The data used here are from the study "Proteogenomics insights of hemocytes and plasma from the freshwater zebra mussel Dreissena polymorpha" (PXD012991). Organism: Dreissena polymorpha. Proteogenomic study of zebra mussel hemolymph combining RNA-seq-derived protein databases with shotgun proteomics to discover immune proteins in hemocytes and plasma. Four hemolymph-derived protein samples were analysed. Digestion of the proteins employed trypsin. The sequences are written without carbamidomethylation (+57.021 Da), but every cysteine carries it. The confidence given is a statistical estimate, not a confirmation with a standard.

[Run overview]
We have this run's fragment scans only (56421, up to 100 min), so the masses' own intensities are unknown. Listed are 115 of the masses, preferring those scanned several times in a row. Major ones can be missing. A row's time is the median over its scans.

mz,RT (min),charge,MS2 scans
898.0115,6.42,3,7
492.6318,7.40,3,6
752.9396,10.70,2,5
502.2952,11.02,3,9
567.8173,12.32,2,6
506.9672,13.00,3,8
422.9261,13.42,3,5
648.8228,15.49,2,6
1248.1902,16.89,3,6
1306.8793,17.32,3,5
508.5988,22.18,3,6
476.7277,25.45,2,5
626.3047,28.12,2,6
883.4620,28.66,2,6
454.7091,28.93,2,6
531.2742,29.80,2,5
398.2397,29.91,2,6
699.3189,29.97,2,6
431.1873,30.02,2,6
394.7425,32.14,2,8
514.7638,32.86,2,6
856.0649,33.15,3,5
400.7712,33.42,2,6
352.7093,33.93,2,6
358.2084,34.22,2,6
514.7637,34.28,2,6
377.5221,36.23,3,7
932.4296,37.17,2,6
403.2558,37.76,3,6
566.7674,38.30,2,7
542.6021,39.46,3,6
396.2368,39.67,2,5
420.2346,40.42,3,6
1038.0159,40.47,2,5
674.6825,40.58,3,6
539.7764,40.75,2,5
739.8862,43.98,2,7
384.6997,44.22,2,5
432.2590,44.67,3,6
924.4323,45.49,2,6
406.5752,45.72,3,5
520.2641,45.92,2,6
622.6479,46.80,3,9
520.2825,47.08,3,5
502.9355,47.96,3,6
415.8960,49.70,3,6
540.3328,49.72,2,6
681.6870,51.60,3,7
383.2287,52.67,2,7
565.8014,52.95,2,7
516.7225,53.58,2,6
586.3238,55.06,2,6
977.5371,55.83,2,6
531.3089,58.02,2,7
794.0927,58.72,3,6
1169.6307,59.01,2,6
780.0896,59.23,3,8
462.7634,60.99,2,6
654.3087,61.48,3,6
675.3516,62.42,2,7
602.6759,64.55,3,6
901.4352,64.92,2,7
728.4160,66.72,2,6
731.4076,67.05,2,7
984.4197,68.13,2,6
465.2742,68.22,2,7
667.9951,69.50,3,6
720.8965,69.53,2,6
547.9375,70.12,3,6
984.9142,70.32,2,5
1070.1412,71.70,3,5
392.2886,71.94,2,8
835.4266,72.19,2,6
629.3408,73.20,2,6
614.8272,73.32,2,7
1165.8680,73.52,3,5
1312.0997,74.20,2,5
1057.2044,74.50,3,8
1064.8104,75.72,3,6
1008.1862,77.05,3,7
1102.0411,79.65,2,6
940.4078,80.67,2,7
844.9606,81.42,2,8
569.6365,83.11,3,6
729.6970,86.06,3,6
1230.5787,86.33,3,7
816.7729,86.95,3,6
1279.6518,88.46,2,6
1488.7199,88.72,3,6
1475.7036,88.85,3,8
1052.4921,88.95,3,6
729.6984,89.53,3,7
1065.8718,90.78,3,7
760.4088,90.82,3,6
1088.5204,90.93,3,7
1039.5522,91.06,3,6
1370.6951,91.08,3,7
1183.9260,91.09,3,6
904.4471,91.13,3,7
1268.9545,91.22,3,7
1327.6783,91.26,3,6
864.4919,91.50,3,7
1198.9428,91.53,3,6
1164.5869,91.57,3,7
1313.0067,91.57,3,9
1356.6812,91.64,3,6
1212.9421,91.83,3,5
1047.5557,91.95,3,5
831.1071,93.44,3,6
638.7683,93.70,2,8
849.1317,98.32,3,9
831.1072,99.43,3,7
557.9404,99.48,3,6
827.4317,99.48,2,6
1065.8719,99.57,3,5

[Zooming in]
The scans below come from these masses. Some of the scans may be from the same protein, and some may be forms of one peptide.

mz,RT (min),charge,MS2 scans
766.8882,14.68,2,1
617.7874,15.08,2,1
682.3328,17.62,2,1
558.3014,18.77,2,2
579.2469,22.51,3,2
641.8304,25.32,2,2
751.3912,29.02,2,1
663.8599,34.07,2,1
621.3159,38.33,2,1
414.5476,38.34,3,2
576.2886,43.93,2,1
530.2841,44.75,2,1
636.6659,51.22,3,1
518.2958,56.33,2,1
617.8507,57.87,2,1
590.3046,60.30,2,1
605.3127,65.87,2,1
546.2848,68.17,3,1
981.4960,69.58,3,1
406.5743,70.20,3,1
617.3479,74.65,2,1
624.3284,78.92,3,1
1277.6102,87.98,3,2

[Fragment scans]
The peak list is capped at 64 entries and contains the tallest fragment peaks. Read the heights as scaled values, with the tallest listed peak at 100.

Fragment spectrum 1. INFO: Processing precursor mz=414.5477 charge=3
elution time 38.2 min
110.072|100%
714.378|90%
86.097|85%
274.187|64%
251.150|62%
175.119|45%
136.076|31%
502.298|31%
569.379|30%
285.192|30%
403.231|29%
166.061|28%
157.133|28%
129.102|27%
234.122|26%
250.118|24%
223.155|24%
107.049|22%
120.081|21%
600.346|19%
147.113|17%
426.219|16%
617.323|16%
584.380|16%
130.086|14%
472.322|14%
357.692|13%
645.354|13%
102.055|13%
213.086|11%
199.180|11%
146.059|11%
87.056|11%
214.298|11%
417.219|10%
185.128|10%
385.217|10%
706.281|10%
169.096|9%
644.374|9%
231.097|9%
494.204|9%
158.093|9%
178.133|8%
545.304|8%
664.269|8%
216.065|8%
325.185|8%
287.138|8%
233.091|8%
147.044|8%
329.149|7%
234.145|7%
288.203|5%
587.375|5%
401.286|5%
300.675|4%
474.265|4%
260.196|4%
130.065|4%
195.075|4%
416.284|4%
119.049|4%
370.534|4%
Fragment matches: 86.097 immonium L/I | 87.056 a1 | 102.055 immonium E | 110.072 immonium H | 136.076 immonium Y | 158.093 y1-NH3 | 175.119 y1 | 213.086 int. PD | 223.155 int. LH-CO | 250.118 a2 | 251.150 int. LH | 274.187 y2 | 357.692 y6^2 | 385.217 y3-H2O | 403.231 y3 | 417.219 y7-H2O^2 | 426.219 y7^2 | 502.298 y4 | 617.323 y5 | 714.378 y6
Proposed sequence: NYLHPDVEVR
How sure: 99%
Close rivals: none
From: Glycerol-3-phosphate dehydrogenase (DPMN_189351, A0A9D4DUQ8)

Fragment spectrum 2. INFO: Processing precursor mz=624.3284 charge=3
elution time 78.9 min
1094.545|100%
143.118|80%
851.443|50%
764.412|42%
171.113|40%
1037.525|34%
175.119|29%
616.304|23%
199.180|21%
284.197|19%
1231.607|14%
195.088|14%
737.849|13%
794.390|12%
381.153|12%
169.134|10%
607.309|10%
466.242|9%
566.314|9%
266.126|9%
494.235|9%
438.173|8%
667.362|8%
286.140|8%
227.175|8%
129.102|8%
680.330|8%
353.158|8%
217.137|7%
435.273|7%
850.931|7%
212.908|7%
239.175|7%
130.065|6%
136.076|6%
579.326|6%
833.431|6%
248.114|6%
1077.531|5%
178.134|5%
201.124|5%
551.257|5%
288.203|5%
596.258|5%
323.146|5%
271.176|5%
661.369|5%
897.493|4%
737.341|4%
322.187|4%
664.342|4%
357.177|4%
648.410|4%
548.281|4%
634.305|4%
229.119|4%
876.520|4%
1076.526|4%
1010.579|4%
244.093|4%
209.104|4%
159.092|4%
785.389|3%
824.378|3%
Fragment matches: 143.118 a2 | 159.092 immonium W | 171.113 b2 | 175.119 y1 | 195.088 int. HG | 199.180 int. LL-CO | 201.124 int. LD-CO | 209.104 int. AH | 227.175 int. LL | 229.119 int. LD | 244.093 int. DGA | 266.126 int. GAH | 271.176 y2-NH3 | 284.197 b3 | 286.140 int. LDG | 288.203 y2 | 323.146 int. GAHG | 357.177 int. LDGA | 381.153 int. DGAH | 435.273 y3 | 566.314 y4 | 616.304 y10^2 | 667.362 y5 | 680.330 y12^2 | 737.849 y13^2 | 764.412 y6 | 785.389 y14-H2O^2 | 794.390 y14^2 | 833.431 y7-H2O | 850.931 y15^2 | 851.443 y7 | 1037.525 y8 | 1076.526 y9-H2O | 1094.545 y9 | 1231.607 y10
Proposed sequence: GLLLDGAHGWSPTMFIR
How sure: 99%
Close rivals: none
From: Glycerol-3-phosphate dehydrogenase (DPMN_189351, A0A9D4DUQ8)

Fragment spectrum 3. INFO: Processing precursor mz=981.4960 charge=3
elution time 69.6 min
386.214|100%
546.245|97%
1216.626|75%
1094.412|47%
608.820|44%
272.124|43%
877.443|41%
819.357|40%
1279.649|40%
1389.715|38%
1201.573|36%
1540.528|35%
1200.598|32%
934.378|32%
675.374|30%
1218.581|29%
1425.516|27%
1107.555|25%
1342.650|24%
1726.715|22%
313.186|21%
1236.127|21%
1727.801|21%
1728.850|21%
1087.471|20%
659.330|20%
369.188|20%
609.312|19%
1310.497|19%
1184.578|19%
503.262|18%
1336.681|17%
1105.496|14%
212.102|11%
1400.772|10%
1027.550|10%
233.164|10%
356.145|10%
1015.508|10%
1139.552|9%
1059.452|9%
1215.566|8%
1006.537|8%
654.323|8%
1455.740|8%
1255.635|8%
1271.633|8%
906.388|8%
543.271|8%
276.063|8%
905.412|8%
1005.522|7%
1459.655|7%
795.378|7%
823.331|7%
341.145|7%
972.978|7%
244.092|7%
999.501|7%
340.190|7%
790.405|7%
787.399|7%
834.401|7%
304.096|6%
Fragment matches: 272.124 b3 | 503.262 y9^2 | 543.271 b6 | 608.820 y11^2 | 675.374 y6 | 790.405 y7 | 877.443 y8 | 1005.522 y9 | 1027.550 y19^2 | 1107.555 y20^2 | 1200.598 y21^2 | 1216.626 y11 | 1236.127 y22^2 | 1279.649 y23^2
Proposed sequence: GDVLSAWCGIRPLVSDPNKSDTQSIAR
How sure: 90%
Close rivals: none
From: Glycerol-3-phosphate dehydrogenase (DPMN_189351, A0A9D4DUQ8)

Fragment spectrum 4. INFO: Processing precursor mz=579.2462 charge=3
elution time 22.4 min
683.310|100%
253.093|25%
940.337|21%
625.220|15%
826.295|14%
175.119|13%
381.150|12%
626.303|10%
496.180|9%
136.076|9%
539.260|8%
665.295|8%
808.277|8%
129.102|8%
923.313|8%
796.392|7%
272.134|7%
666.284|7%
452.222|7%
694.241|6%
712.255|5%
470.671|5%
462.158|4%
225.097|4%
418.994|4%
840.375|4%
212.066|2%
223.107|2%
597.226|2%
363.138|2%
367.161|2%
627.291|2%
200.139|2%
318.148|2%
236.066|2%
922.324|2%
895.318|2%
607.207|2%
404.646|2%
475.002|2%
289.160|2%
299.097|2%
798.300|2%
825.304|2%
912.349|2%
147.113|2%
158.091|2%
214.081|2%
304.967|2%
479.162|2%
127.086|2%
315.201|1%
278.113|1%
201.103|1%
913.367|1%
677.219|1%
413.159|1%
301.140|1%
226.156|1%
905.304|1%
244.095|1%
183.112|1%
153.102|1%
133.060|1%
Fragment matches: 136.076 immonium Y | 158.091 y1-NH3 | 175.119 y1 | 225.097 a2 | 244.095 int. QD | 253.093 b2 | 272.134 y2-NH3 | 278.113 int. YN | 289.160 y2 | 363.138 b3-H2O | 381.150 b3 | 404.646 b7-H2O^2 | 452.222 y3 | 462.158 b8-NH3^2 | 470.671 b8^2 | 496.180 b4 | 539.260 y4 | 597.226 a5 | 607.207 b5-H2O | 625.220 b5 | 665.295 y6-H2O | 666.284 y6-NH3 | 683.310 y6 | 694.241 b6-H2O | 712.255 b6 | 796.392 y7 | 798.300 a7 | 808.277 b7-H2O | 826.295 b7 | 922.324 b8-H2O | 923.313 b8-NH3 | 940.337 b8
Proposed sequence: DHQDESNNIGSSYNR
How sure: 99%
Close rivals: none
From: PDZ and LIM domain protein Zasp (DPMN_030917, A0A9D4RIS3)

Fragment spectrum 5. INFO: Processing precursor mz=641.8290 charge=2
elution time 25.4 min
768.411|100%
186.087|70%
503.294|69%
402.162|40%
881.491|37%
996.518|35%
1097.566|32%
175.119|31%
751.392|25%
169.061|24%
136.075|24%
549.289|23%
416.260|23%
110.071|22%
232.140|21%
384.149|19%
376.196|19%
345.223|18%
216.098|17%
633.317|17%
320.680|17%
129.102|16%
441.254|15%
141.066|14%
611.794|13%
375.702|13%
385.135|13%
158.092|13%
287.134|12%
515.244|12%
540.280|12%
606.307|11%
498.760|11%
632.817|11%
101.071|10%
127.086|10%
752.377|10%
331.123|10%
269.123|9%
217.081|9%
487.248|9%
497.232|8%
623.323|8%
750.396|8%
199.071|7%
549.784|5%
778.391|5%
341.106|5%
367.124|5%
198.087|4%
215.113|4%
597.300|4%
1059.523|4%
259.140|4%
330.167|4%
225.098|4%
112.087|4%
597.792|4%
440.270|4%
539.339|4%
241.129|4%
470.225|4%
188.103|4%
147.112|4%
Fragment matches: 101.071 immonium Q | 110.071 immonium H | 112.087 immonium R-NH3 | 158.092 a2 | 169.061 b2-NH3 | 175.119 y1 | 186.087 b2 | 188.103 int. NT-CO | 198.087 int. NT-H2O | 199.071 int. TD-H2O | 215.113 y2-NH3 | 216.098 int. NT | 217.081 int. TD | 225.098 int. HS | 232.140 y2 | 259.140 a3 | 269.123 b3-H2O | 287.134 b3 | 320.680 y6^2 | 330.167 int. TDI | 331.123 int. NTD | 345.223 y3 | 375.702 y7-H2O^2 | 376.196 y7-NH3^2 | 384.149 b4-H2O | 385.135 b4-NH3 | 402.162 b4 | 416.260 y4 | 441.254 y8^2 | 487.248 a5 | 497.232 b5-H2O | 498.760 y9^2 | 503.294 y5 | 515.244 b5 | 540.280 y10-H2O^2 | 549.289 y10^2 | 597.300 y11-H2O^2 | 597.792 y11-NH3^2 | 606.307 y11^2 | 623.323 y6-NH3 | 632.817 p-H2O^2 | 633.317 p-NH3^2 | 750.396 y7-H2O | 751.392 y7-NH3 | 768.411 y7 | 881.491 y8 | 996.518 y9 | 1097.566 y10
Proposed sequence: ANTDIQHSALGR
How sure: 99%
Close rivals: none
From: Ig-like domain-containing protein (DPMN_093215, A0A9D4R1N1)

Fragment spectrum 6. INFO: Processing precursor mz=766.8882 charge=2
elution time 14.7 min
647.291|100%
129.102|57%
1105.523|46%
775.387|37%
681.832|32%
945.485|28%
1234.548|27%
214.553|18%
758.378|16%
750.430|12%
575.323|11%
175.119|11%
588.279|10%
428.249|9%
Fragment matches: 175.119 y1 | 428.249 b4 | 588.279 b5 | 647.291 y6 | 681.832 y12^2 | 758.378 b7 | 775.387 y7 | 945.485 y9 | 1105.523 y10 | 1234.548 y11
Proposed sequence: AVKECGLKPASGCR
How sure: 99%
Close rivals: none
From: Glycerol-3-phosphate dehydrogenase (DPMN_189351, A0A9D4DUQ8)

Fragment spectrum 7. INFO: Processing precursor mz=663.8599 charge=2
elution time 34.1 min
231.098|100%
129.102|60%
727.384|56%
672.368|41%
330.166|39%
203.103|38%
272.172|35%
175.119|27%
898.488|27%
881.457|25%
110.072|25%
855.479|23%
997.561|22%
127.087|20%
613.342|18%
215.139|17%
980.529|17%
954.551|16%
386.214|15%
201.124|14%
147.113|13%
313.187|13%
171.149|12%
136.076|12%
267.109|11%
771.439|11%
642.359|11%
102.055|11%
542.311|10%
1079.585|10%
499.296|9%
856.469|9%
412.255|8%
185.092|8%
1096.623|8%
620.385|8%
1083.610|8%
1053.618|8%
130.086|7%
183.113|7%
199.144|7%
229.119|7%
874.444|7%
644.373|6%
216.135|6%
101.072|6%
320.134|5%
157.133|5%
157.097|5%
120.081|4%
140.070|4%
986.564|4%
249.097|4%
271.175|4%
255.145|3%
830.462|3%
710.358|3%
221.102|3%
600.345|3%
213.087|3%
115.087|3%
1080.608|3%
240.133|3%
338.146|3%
Fragment matches: 102.055 immonium E | 171.149 int. VV-CO | 175.119 y1 | 199.144 int. VV | 201.124 int. EV-CO | 203.103 a2 | 213.087 b2-H2O | 229.119 int. EV | 231.098 b2 | 255.145 y2-NH3 | 271.175 int. VK(+43.01) | 272.172 y2 | 330.166 b3 | 386.214 y3 | 499.296 y4 | 613.342 y5 | 710.358 y6-NH3 | 727.384 y6 | 881.457 y7-NH3 | 898.488 y7 | 980.529 y8-NH3 | 997.561 y8 | 1096.623 y9
Proposed sequence: TEVVK(+43.01)NNLNPR
How sure: 90%
Close rivals: none
From: Copine-3 (DPMN_171158, A0A9D4E171)

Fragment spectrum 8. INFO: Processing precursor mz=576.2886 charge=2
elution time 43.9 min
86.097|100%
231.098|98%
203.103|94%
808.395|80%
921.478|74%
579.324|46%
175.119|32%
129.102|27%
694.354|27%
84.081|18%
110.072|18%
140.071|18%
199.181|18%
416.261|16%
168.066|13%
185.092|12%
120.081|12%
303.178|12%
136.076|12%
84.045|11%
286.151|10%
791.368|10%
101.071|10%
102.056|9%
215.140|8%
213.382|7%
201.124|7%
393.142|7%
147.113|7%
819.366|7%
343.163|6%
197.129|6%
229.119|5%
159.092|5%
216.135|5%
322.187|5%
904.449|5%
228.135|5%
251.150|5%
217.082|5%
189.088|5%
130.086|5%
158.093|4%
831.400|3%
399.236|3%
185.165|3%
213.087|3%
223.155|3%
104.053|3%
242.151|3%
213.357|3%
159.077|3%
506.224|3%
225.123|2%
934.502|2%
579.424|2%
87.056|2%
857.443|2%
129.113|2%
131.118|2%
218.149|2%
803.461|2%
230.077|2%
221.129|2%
Fragment matches: 84.045 immonium E-H2O | 86.097 immonium L/I | 87.056 immonium N | 101.071 immonium Q | 102.056 immonium E | 129.113 immonium R | 136.076 immonium Y | 158.093 y1-NH3 | 175.119 y1 | 203.103 a2 | 213.087 b2-H2O | 228.135 int. IN | 230.077 int. ND | 231.098 b2 | 242.151 int. IQ | 286.151 y2-NH3 | 303.178 y2 | 343.163 int. IND | 393.142 int. NDY | 399.236 y3-NH3 | 416.261 y3 | 506.224 int. INDY | 579.324 y4 | 694.354 y5 | 791.368 y6-NH3 | 808.395 y6 | 904.449 y7-NH3 | 921.478 y7
Proposed sequence: TEINDYIQR
How sure: 99%
Close rivals: none
From: Glycerol-3-phosphate dehydrogenase (DPMN_189351, A0A9D4DUQ8)

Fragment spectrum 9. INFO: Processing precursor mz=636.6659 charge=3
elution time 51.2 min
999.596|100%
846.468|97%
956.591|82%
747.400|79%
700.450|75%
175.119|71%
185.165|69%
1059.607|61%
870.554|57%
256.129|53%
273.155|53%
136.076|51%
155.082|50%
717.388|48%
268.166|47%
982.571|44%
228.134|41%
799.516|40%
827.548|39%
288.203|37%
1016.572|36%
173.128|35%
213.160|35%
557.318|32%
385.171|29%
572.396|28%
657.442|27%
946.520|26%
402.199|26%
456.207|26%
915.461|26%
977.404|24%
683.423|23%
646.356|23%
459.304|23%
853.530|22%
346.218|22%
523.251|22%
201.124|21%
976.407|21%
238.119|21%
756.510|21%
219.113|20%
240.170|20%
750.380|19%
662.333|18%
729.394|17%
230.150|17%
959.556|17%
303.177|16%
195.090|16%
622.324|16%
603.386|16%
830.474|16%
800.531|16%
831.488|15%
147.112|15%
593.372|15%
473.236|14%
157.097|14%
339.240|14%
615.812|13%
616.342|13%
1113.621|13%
Fragment matches: 136.076 immonium Y | 173.128 a2 | 175.119 y1 | 201.124 b2 | 288.203 y2 | 616.342 y5 | 717.388 y6 | 830.474 y7 | 915.461 b8
Proposed sequence: SLDKENK(+43.01)GYITVNDLR
How sure: 25%
Close rivals: SLDK(+43.01)ENKGYITVNDLR [15%]
The peaks do not settle the modification site.
From: Glycerol-3-phosphate dehydrogenase (DPMN_189351, A0A9D4DUQ8), if the peptide is right

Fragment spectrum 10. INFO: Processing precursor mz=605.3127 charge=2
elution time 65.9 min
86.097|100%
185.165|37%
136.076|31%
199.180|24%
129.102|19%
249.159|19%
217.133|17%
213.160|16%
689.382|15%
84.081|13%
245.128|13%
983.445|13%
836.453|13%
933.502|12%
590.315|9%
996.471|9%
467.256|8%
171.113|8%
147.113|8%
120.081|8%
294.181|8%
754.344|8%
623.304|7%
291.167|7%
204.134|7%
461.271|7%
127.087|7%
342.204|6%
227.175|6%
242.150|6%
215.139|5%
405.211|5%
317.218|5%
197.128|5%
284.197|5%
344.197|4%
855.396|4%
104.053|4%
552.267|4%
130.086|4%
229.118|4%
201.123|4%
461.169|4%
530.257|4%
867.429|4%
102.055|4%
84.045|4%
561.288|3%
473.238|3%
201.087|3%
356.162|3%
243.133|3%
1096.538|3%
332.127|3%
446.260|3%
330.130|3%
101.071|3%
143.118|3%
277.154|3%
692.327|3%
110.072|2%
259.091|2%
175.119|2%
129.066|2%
Fragment matches: 84.045 immonium E-H2O | 84.081 immonium K-NH3 | 86.097 immonium L/I | 102.055 immonium E | 104.053 immonium M | 120.081 immonium F | 129.102 y1-H2O | 130.086 y1-NH3 | 147.113 y1 | 185.165 a2 | 213.160 b2 | 277.154 y2-NH3 | 294.181 y2 | 330.130 int. AEE | 332.127 int. MAE | 342.204 b3 | 405.211 y3-H2O | 461.169 int. MAEE | 552.267 y4 | 623.304 y5 | 754.344 y6 | 867.429 y7 | 996.471 y8
Proposed sequence: IVEIMAEEFK isolated at M+1
How sure: 90%
Close rivals: none
From: Glycerol-3-phosphate dehydrogenase (DPMN_189351, A0A9D4DUQ8)

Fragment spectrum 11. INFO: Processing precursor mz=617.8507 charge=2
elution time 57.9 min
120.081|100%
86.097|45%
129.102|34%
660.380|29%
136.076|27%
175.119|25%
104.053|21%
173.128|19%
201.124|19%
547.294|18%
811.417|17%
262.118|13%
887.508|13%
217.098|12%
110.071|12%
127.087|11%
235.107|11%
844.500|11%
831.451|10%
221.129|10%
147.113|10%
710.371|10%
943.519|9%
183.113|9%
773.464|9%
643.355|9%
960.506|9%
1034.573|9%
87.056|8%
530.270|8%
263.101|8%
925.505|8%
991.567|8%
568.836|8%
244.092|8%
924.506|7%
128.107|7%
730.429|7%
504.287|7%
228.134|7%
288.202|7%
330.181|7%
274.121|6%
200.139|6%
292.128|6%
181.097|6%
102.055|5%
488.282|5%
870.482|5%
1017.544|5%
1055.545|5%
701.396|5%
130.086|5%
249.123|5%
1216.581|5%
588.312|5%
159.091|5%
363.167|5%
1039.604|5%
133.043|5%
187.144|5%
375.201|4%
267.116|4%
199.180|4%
Fragment matches: 86.097 immonium L/I | 87.056 immonium N | 120.081 immonium F | 173.128 a2 | 175.119 y1 | 183.113 b2-H2O | 200.139 int. NL-CO | 201.124 b2 | 221.129 int. TF-CO | 228.134 int. NL | 249.123 int. TF | 262.118 int. FN | 330.181 b3-H2O | 363.167 int. TFN | 375.201 int. FNL | 530.270 y4-NH3 | 547.294 y4 | 643.355 y5-NH3 | 660.380 y5 | 773.464 y6 | 870.482 y7-NH3 | 887.508 y7 | 1017.544 y8-NH3 | 1034.573 y8
Proposed sequence: VTFNLINSK(+43.01)R
How sure: 85%
Close rivals: none
From: Ig-like domain-containing protein (DPMN_093215, A0A9D4R1N1)

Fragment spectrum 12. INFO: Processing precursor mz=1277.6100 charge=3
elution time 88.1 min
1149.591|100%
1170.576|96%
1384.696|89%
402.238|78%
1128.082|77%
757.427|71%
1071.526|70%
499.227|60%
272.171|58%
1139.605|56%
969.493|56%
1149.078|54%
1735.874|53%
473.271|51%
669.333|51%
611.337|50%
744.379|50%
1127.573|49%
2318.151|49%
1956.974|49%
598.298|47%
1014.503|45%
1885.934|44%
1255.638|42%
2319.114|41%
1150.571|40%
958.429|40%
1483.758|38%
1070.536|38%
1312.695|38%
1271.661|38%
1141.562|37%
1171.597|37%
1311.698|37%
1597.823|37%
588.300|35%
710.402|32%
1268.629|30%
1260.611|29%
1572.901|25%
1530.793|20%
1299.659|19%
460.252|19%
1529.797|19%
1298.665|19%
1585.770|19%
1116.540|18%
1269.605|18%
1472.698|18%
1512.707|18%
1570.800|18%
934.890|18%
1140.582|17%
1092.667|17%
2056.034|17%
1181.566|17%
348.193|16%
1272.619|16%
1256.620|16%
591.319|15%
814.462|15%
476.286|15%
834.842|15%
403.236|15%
Fragment matches: 402.238 y4 | 473.271 y5 | 476.286 b4 | 588.300 y6 | 591.319 b5 | 814.462 y8 | 1170.576 y23-H2O^2 | 1171.597 y11 | 1255.638 y12-NH3 | 1735.874 y17
Proposed sequence: TVKFDVYDWDSDGSHDIIGGFTTTVQ(+0.98)ELIDAPTGK isolated at M+2
How sure: 55%
Close rivals: none
From: Copine-3 (DPMN_171158, A0A9D4E171), if the peptide is right

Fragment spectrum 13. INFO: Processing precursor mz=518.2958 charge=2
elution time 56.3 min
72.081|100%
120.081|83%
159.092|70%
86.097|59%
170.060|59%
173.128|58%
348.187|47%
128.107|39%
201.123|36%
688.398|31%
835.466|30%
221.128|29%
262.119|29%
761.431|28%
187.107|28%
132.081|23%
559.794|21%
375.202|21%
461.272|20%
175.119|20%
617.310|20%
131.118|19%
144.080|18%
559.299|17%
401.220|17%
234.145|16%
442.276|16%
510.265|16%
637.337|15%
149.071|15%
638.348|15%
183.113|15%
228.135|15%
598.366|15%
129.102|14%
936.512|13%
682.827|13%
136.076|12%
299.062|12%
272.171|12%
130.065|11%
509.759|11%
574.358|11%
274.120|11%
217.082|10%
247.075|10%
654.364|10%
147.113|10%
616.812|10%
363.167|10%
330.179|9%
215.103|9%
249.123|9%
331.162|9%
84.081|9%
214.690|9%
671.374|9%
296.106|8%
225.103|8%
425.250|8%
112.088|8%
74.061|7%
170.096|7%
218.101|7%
Against scan 11, the neutral mass is about 199.11 Da lighter. The peaks in common include scan 11's b2. Shifted by that mass: scan 11's y5 to 461.272 (y4 here), y6 to 574.358 (y5 here), y8 to 835.466 (y7 here).
Fragment matches: 72.081 immonium V | 74.061 immonium T | 84.081 immonium K-NH3 | 86.097 immonium L/I | 120.081 immonium F | 129.102 y1-H2O | 147.113 y1 | 173.128 a2 | 183.113 b2-H2O | 201.123 b2 | 221.128 int. TF-CO | 228.135 int. NL | 234.145 y2 | 249.123 int. TF | 262.119 int. FN | 330.179 b3-H2O | 331.162 y3-NH3 | 348.187 b3 | 363.167 int. TFN | 375.202 int. FNL | 461.272 y4 | 574.358 y5 | 671.374 b6-NH3 | 688.398 b6 | 835.466 y7 | 936.512 y8
Proposed sequence: VTFNLINSK
How sure: 99%
Close rivals: none
From: Ig-like domain-containing protein (DPMN_093215, A0A9D4R1N1)

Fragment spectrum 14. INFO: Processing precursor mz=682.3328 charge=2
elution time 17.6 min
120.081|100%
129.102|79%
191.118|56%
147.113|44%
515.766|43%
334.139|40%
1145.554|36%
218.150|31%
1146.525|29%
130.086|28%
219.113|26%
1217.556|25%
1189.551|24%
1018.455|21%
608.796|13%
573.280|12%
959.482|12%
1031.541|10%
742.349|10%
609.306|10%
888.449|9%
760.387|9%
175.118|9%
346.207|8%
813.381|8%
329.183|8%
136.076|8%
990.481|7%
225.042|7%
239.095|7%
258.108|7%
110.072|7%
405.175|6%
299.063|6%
Fragment matches: 120.081 immonium F | 129.102 y1-H2O | 130.086 y1-NH3 | 147.113 y1 | 191.118 a2 | 218.150 y2 | 219.113 b2 | 258.108 int. EQ | 329.183 y3-NH3 | 334.139 b3 | 346.207 y3 | 405.175 b4 | 515.766 y9^2 | 573.280 y10^2 | 608.796 y11^2 | 742.349 b7-H2O | 888.449 y7 | 959.482 y8 | 1018.455 b9 | 1145.554 y10 | 1146.525 b10 | 1189.551 a11 | 1217.556 b11
Proposed sequence: FADAAQREEQAK
How sure: 99%
Close rivals: none
From: Copine-3 (DPMN_171158, A0A9D4E171)

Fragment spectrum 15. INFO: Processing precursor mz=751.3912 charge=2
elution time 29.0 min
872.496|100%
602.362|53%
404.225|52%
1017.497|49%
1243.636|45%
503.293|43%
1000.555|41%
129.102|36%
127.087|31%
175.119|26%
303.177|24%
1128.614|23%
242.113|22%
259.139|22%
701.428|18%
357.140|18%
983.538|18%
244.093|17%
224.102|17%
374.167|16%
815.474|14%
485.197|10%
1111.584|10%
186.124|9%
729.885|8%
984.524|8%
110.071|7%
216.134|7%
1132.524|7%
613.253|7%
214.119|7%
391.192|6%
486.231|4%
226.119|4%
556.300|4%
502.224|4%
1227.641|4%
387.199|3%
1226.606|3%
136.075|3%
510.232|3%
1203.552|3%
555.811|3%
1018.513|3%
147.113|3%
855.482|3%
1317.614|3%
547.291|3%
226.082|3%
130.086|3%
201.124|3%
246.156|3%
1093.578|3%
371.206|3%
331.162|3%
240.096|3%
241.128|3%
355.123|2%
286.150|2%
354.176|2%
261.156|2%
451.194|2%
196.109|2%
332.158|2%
Fragment matches: 175.119 y1 | 186.124 int. NV-CO | 201.124 int. VT | 214.119 int. NV | 241.128 b2-H2O | 242.113 b2-NH3 | 244.093 int. DQ | 246.156 y2 | 259.139 b2 | 286.150 y3-NH3 | 303.177 y3 | 357.140 b3-NH3 | 374.167 b3 | 387.199 y4-NH3 | 404.225 y4 | 485.197 b4-NH3 | 502.224 b4 | 503.293 y5 | 556.300 y11-NH3^2 | 602.362 y6 | 613.253 b5-NH3 | 701.428 y7 | 815.474 y8 | 872.496 y9 | 1000.555 y10 | 1111.584 y11-NH3 | 1128.614 y11 | 1226.606 y12-NH3 | 1243.636 y12
Proposed sequence: SK(+43.01)DQQGNVVVTGAR
How sure: 90%
Close rivals: none
From: Glycerol-3-phosphate dehydrogenase (DPMN_189351, A0A9D4DUQ8)

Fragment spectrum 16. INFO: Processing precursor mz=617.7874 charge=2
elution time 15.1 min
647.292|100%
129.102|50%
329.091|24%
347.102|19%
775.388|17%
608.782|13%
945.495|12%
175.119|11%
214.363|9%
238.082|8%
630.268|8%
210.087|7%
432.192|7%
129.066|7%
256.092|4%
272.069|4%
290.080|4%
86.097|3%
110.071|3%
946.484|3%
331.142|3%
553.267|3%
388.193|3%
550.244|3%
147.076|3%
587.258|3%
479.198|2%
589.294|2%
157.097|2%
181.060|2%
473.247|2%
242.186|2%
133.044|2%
Compared with scan 6, the neutral mass is about 298.20 Da lighter. The peaks in common include that scan's y1, y6, y7 and y9. Moved by the same mass: scan 6's b5 to 290.080 (b2 here).
Fragment matches: 86.097 immonium L/I | 133.044 immonium C(cam) | 175.119 y1 | 242.186 int. LK | 272.069 b2-H2O | 290.080 b2 | 329.091 b3-H2O | 331.142 int. CGL | 347.102 b3 | 388.193 y7^2 | 473.247 y9^2 | 479.198 y4 | 550.244 y5 | 553.267 y10^2 | 608.782 p-H2O^2 | 630.268 y6-NH3 | 647.292 y6 | 775.388 y7 | 945.495 y9
Proposed sequence: ECGLKPASGCR
How sure: 99%
Close rivals: none
From: Glycerol-3-phosphate dehydrogenase (DPMN_189351, A0A9D4DUQ8)

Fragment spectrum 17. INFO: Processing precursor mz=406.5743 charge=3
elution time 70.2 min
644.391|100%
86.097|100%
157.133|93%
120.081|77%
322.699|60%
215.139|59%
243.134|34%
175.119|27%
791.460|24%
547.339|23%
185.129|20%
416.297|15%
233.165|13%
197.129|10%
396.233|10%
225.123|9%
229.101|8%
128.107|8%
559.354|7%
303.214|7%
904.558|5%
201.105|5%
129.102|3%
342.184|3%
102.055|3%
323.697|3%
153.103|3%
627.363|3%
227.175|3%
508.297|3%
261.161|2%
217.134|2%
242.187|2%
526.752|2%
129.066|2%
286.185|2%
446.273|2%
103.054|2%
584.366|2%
Fragment matches: 86.097 immonium L/I | 102.055 immonium E | 120.081 immonium F | 157.133 a2 | 175.119 y1 | 185.129 b2 | 201.105 int. PM-CO | 215.139 int. LE-CO | 225.123 int. LE-H2O | 229.101 int. PM | 233.165 int. LF-CO | 242.187 int. LK | 243.134 int. LE | 261.161 int. LF | 286.185 y2-NH3 | 303.214 y2 | 322.699 y5^2 | 342.184 int. PML | 396.233 y6^2 | 416.297 y3 | 508.297 y8-H2O^2 | 547.339 y4 | 627.363 y5-NH3 | 644.391 y5 | 791.460 y6
Proposed sequence: ALELFPMLKR
How sure: 99%
Close rivals: none
From: Glycerol-3-phosphate dehydrogenase (DPMN_189351, A0A9D4DUQ8)

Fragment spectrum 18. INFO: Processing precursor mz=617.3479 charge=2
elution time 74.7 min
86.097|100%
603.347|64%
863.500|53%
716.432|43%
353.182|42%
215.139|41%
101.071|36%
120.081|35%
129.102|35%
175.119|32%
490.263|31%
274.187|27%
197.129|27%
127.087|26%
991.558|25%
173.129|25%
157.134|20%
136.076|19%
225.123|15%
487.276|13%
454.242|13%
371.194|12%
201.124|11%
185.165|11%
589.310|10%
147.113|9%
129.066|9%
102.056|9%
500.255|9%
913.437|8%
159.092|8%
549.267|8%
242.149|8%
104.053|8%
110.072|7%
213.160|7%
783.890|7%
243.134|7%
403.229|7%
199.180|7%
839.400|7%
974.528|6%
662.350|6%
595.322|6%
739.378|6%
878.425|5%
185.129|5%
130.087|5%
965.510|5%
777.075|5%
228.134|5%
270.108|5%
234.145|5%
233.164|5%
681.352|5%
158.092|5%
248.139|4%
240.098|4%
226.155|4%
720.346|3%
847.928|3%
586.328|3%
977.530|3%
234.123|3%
Fragment matches: 86.097 immonium L/I | 101.071 immonium Q | 102.056 a1 | 120.081 immonium F | 158.092 y1-NH3 | 173.129 int. LS-CO | 175.119 y1 | 201.124 int. LS | 215.139 a2 | 225.123 b2-H2O | 242.149 int. IQ | 243.134 b2 | 274.187 y2 | 353.182 b3-H2O | 371.194 b3 | 403.229 y3 | 487.276 y8-H2O^2 | 490.263 y4 | 500.255 b4-H2O | 603.347 y5 | 716.432 y6 | 863.500 y7 | 974.528 y8-NH3 | 991.558 y8
Proposed sequence: EIQFILSEVR
How sure: 99%
Close rivals: none
From: Glycerol-3-phosphate dehydrogenase (DPMN_189351, A0A9D4DUQ8)

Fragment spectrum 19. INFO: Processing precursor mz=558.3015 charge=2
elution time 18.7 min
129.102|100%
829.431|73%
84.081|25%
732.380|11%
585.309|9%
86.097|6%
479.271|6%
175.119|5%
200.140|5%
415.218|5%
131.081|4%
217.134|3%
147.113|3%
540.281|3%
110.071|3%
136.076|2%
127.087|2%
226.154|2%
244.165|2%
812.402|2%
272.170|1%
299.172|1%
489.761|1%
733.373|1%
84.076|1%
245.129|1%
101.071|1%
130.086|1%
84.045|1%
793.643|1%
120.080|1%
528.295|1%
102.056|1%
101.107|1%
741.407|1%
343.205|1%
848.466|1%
Fragment matches: 84.045 immonium Q-NH3 | 84.081 immonium K-NH3 | 101.071 immonium Q | 101.107 immonium K | 120.080 immonium F | 131.081 a2 | 175.119 y1 | 200.140 int. AK | 217.134 int. PF-CO | 226.154 int. KP | 245.129 int. PF | 272.170 y2 | 343.205 y3 | 415.218 y8^2 | 479.271 y9^2 | 528.295 y5 | 585.309 y6 | 732.380 y7 | 812.402 y8-NH3 | 829.431 y8
Proposed sequence: SAKPFGGQAPR
How sure: 99%
Close rivals: none
From: PDZ and LIM domain protein Zasp (DPMN_030917, A0A9D4RIS3)

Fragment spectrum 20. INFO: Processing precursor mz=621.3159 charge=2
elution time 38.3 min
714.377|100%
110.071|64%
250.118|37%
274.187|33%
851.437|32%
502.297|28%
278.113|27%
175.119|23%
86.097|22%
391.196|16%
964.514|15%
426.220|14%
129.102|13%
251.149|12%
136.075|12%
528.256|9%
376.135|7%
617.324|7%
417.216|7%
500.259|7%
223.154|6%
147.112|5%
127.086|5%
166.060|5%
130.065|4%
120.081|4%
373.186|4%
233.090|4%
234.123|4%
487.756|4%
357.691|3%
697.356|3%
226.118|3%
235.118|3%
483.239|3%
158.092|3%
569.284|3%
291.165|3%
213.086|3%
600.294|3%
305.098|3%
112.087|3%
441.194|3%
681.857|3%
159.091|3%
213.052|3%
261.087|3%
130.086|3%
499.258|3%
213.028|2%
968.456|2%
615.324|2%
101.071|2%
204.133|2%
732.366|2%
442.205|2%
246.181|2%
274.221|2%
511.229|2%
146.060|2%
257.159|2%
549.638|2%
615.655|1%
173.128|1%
Same neutral mass as scan 1, in a different charge state and at about the same time. The peaks in common include that scan's y1, y2, y4, y5, y6, y6^2 and y7^2.
Fragment matches: 86.097 immonium L/I | 110.071 immonium H | 112.087 immonium R-NH3 | 136.075 immonium Y | 158.092 y1-NH3 | 175.119 y1 | 213.086 int. PD | 223.154 int. LH-CO | 235.118 int. HP | 250.118 a2 | 251.149 int. LH | 257.159 y2-NH3 | 261.087 b2-NH3 | 274.187 y2 | 278.113 b2 | 357.691 y6^2 | 373.186 b3-H2O | 391.196 b3 | 417.216 y7-H2O^2 | 426.220 y7^2 | 441.194 int. PDVE | 500.259 a4 | 502.297 y4 | 511.229 b4-NH3 | 528.256 b4 | 600.294 y5-NH3 | 617.324 y5 | 697.356 y6-NH3 | 714.377 y6 | 851.437 y7 | 964.514 y8
Proposed sequence: NYLHPDVEVR
How sure: 99%
Close rivals: none
From: Glycerol-3-phosphate dehydrogenase (DPMN_189351, A0A9D4DUQ8)

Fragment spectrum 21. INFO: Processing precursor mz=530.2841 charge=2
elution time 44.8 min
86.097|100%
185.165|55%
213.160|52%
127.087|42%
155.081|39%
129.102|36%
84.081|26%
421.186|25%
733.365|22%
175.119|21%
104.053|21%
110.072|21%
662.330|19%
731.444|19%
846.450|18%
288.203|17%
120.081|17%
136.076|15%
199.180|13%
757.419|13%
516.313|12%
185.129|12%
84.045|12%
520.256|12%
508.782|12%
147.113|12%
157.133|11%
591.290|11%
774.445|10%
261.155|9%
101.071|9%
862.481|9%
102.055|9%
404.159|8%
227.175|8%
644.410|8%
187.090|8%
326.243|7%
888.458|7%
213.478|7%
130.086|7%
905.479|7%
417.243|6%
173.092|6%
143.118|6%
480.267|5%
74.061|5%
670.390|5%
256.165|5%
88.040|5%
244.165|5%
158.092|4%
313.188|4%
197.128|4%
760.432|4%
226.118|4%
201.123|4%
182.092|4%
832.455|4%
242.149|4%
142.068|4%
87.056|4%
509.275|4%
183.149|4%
Fragment matches: 84.045 immonium E-H2O | 86.097 immonium L/I | 102.055 immonium E | 104.053 immonium M | 127.087 a2 | 155.081 b2 | 158.092 y1-NH3 | 175.119 y1 | 288.203 y2 | 417.243 y3 | 516.313 y4 | 670.390 y5-NH3 | 757.419 y6-NH3 | 774.445 y6 | 888.458 y7-NH3 | 905.479 y7
Proposed sequence: GPMSK(+43.01)VELR
How sure: 75%
Close rivals: none
From: Copine-3 (DPMN_171158, A0A9D4E171), if the peptide is right

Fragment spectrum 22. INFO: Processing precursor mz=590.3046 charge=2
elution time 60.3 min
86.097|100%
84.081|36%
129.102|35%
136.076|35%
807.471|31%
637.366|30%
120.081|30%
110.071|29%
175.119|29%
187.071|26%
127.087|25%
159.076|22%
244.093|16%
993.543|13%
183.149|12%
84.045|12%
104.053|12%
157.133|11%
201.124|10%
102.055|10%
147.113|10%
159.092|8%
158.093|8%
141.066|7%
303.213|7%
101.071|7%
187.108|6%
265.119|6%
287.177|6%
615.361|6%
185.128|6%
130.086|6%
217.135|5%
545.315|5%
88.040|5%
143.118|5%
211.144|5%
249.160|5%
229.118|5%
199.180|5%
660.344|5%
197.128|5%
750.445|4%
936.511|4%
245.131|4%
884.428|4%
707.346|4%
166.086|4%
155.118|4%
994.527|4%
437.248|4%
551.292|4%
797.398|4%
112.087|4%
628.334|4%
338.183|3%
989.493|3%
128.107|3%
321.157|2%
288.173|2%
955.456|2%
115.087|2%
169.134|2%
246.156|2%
Fragment matches: 84.045 immonium E-H2O | 86.097 immonium L/I | 88.040 a1 | 102.055 immonium E | 112.087 immonium R-NH3 | 136.076 immonium Y | 158.093 y1-NH3 | 159.076 a2 | 175.119 y1 | 187.071 b2 | 201.124 int. IS | 244.093 b3 | 321.157 y2-NH3 | 338.183 y2 | 437.248 y3 | 637.366 y5 | 750.445 y6 | 807.471 y7 | 936.511 y8 | 993.543 y9
Proposed sequence: DAGEGISLVYR
How sure: 99%
Close rivals: none
From: AB hydrolase-1 domain-containing protein (DPMN_151802, A0A9D4FJ73)

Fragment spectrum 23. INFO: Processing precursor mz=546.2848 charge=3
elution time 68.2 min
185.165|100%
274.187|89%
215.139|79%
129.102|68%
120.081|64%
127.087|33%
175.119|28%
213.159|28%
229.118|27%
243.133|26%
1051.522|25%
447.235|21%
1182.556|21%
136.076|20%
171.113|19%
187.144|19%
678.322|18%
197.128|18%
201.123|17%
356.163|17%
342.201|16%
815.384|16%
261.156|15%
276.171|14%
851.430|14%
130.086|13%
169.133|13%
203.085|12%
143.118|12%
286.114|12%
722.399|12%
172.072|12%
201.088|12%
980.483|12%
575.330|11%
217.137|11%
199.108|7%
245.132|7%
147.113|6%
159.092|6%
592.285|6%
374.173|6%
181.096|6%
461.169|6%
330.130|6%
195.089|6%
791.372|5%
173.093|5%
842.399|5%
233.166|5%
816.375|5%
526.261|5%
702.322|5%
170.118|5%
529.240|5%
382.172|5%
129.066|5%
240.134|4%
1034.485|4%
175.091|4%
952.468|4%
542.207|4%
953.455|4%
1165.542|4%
Fragment matches: 120.081 immonium F | 129.102 y1-H2O | 130.086 y1-NH3 | 147.113 y1 | 159.092 immonium W | 185.165 a2 | 213.159 b2 | 261.156 y2 | 330.130 int. AEE | 342.201 b3 | 356.163 int. EIM-H2O | 374.173 int. EIM | 447.235 y3 | 461.169 int. MAEE | 526.261 y8^2 | 575.330 y4 | 722.399 y5 | 980.483 y7 | 1034.485 y8-NH3 | 1051.522 y8 | 1165.542 y9-NH3 | 1182.556 y9
Proposed sequence: IVEIMAEEFKWNK
How sure: 99%
Close rivals: none
From: Glycerol-3-phosphate dehydrogenase (DPMN_189351, A0A9D4DUQ8)

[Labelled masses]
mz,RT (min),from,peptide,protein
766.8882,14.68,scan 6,AVKECGLKPASGCR,Glycerol-3-phosphate dehydrogenase (A0A9D4DUQ8)
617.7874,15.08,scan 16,ECGLKPASGCR,Glycerol-3-phosphate dehydrogenase (A0A9D4DUQ8)
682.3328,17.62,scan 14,FADAAQREEQAK,Copine-3 (A0A9D4E171)
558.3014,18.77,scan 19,SAKPFGGQAPR,PDZ and LIM domain protein Zasp (A0A9D4RIS3)
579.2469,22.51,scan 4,DHQDESNNIGSSYNR,PDZ and LIM domain protein Zasp (A0A9D4RIS3)
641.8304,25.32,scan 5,ANTDIQHSALGR,Ig-like domain-containing protein (A0A9D4R1N1)
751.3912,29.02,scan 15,SK(+43.01)DQQGNVVVTGAR,Glycerol-3-phosphate dehydrogenase (A0A9D4DUQ8)
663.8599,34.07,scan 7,TEVVK(+43.01)NNLNPR,Copine-3 (A0A9D4E171)
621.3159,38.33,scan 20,NYLHPDVEVR,Glycerol-3-phosphate dehydrogenase (A0A9D4DUQ8)
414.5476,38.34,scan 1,NYLHPDVEVR,Glycerol-3-phosphate dehydrogenase (A0A9D4DUQ8)
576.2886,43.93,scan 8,TEINDYIQR,Glycerol-3-phosphate dehydrogenase (A0A9D4DUQ8)
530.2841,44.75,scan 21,GPMSK(+43.01)VELR (uncertain),"Copine-3 (A0A9D4E171), if the peptide is right"
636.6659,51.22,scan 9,SLDKENK(+43.01)GYITVNDLR (only a guess),"Glycerol-3-phosphate dehydrogenase (A0A9D4DUQ8), if the peptide is right"
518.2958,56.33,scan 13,VTFNLINSK,Ig-like domain-containing protein (A0A9D4R1N1)
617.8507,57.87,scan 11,VTFNLINSK(+43.01)R,Ig-like domain-containing protein (A0A9D4R1N1)
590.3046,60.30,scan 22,DAGEGISLVYR,AB hydrolase-1 domain-containing protein (A0A9D4FJ73)
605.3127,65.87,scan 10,IVEIMAEEFK isolated at M+1,Glycerol-3-phosphate dehydrogenase (A0A9D4DUQ8)
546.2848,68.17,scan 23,IVEIMAEEFKWNK,Glycerol-3-phosphate dehydrogenase (A0A9D4DUQ8)
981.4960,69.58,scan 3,GDVLSAWCGIRPLVSDPNKSDTQSIAR,Glycerol-3-phosphate dehydrogenase (A0A9D4DUQ8)
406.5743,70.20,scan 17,ALELFPMLKR,Glycerol-3-phosphate dehydrogenase (A0A9D4DUQ8)
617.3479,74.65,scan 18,EIQFILSEVR,Glycerol-3-phosphate dehydrogenase (A0A9D4DUQ8)
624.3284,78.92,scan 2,GLLLDGAHGWSPTMFIR,Glycerol-3-phosphate dehydrogenase (A0A9D4DUQ8)
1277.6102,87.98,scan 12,TVKFDVYDWDSDGSHDIIGGFTTTVQ(+0.98)ELIDAPTGK isolated at M+2 (uncertain),"Copine-3 (A0A9D4E171), if the peptide is right"

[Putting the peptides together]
- Scans 1, 2, 3, 6, 8, 10, 15, 16, 17, 18, 20 and 23: 11 peptides of Glycerol-3-phosphate dehydrogenase (DPMN_189351, A0A9D4DUQ8). These scans cover residues 201-210, 256-269, 371-390, 392-418, 451-464, 467-483, 574-586 and 622-630 of its 667 residues. Scan 9 may belong here too.
- Scans 4 and 19: 2 peptides of PDZ and LIM domain protein Zasp (DPMN_030917, A0A9D4RIS3). These scans cover residues 135-160 of its 427 residues.
- Scans 5, 11 and 13: 3 peptides of Ig-like domain-containing protein (DPMN_093215, A0A9D4R1N1). These scans cover residues 138-147 and 304-315 of its 405 residues.
- Scans 7 and 14: 2 peptides of Copine-3 (DPMN_171158, A0A9D4E171). These scans cover residues 181-191 and 405-416 of its 419 residues. Scans 12 and 21 may belong here too.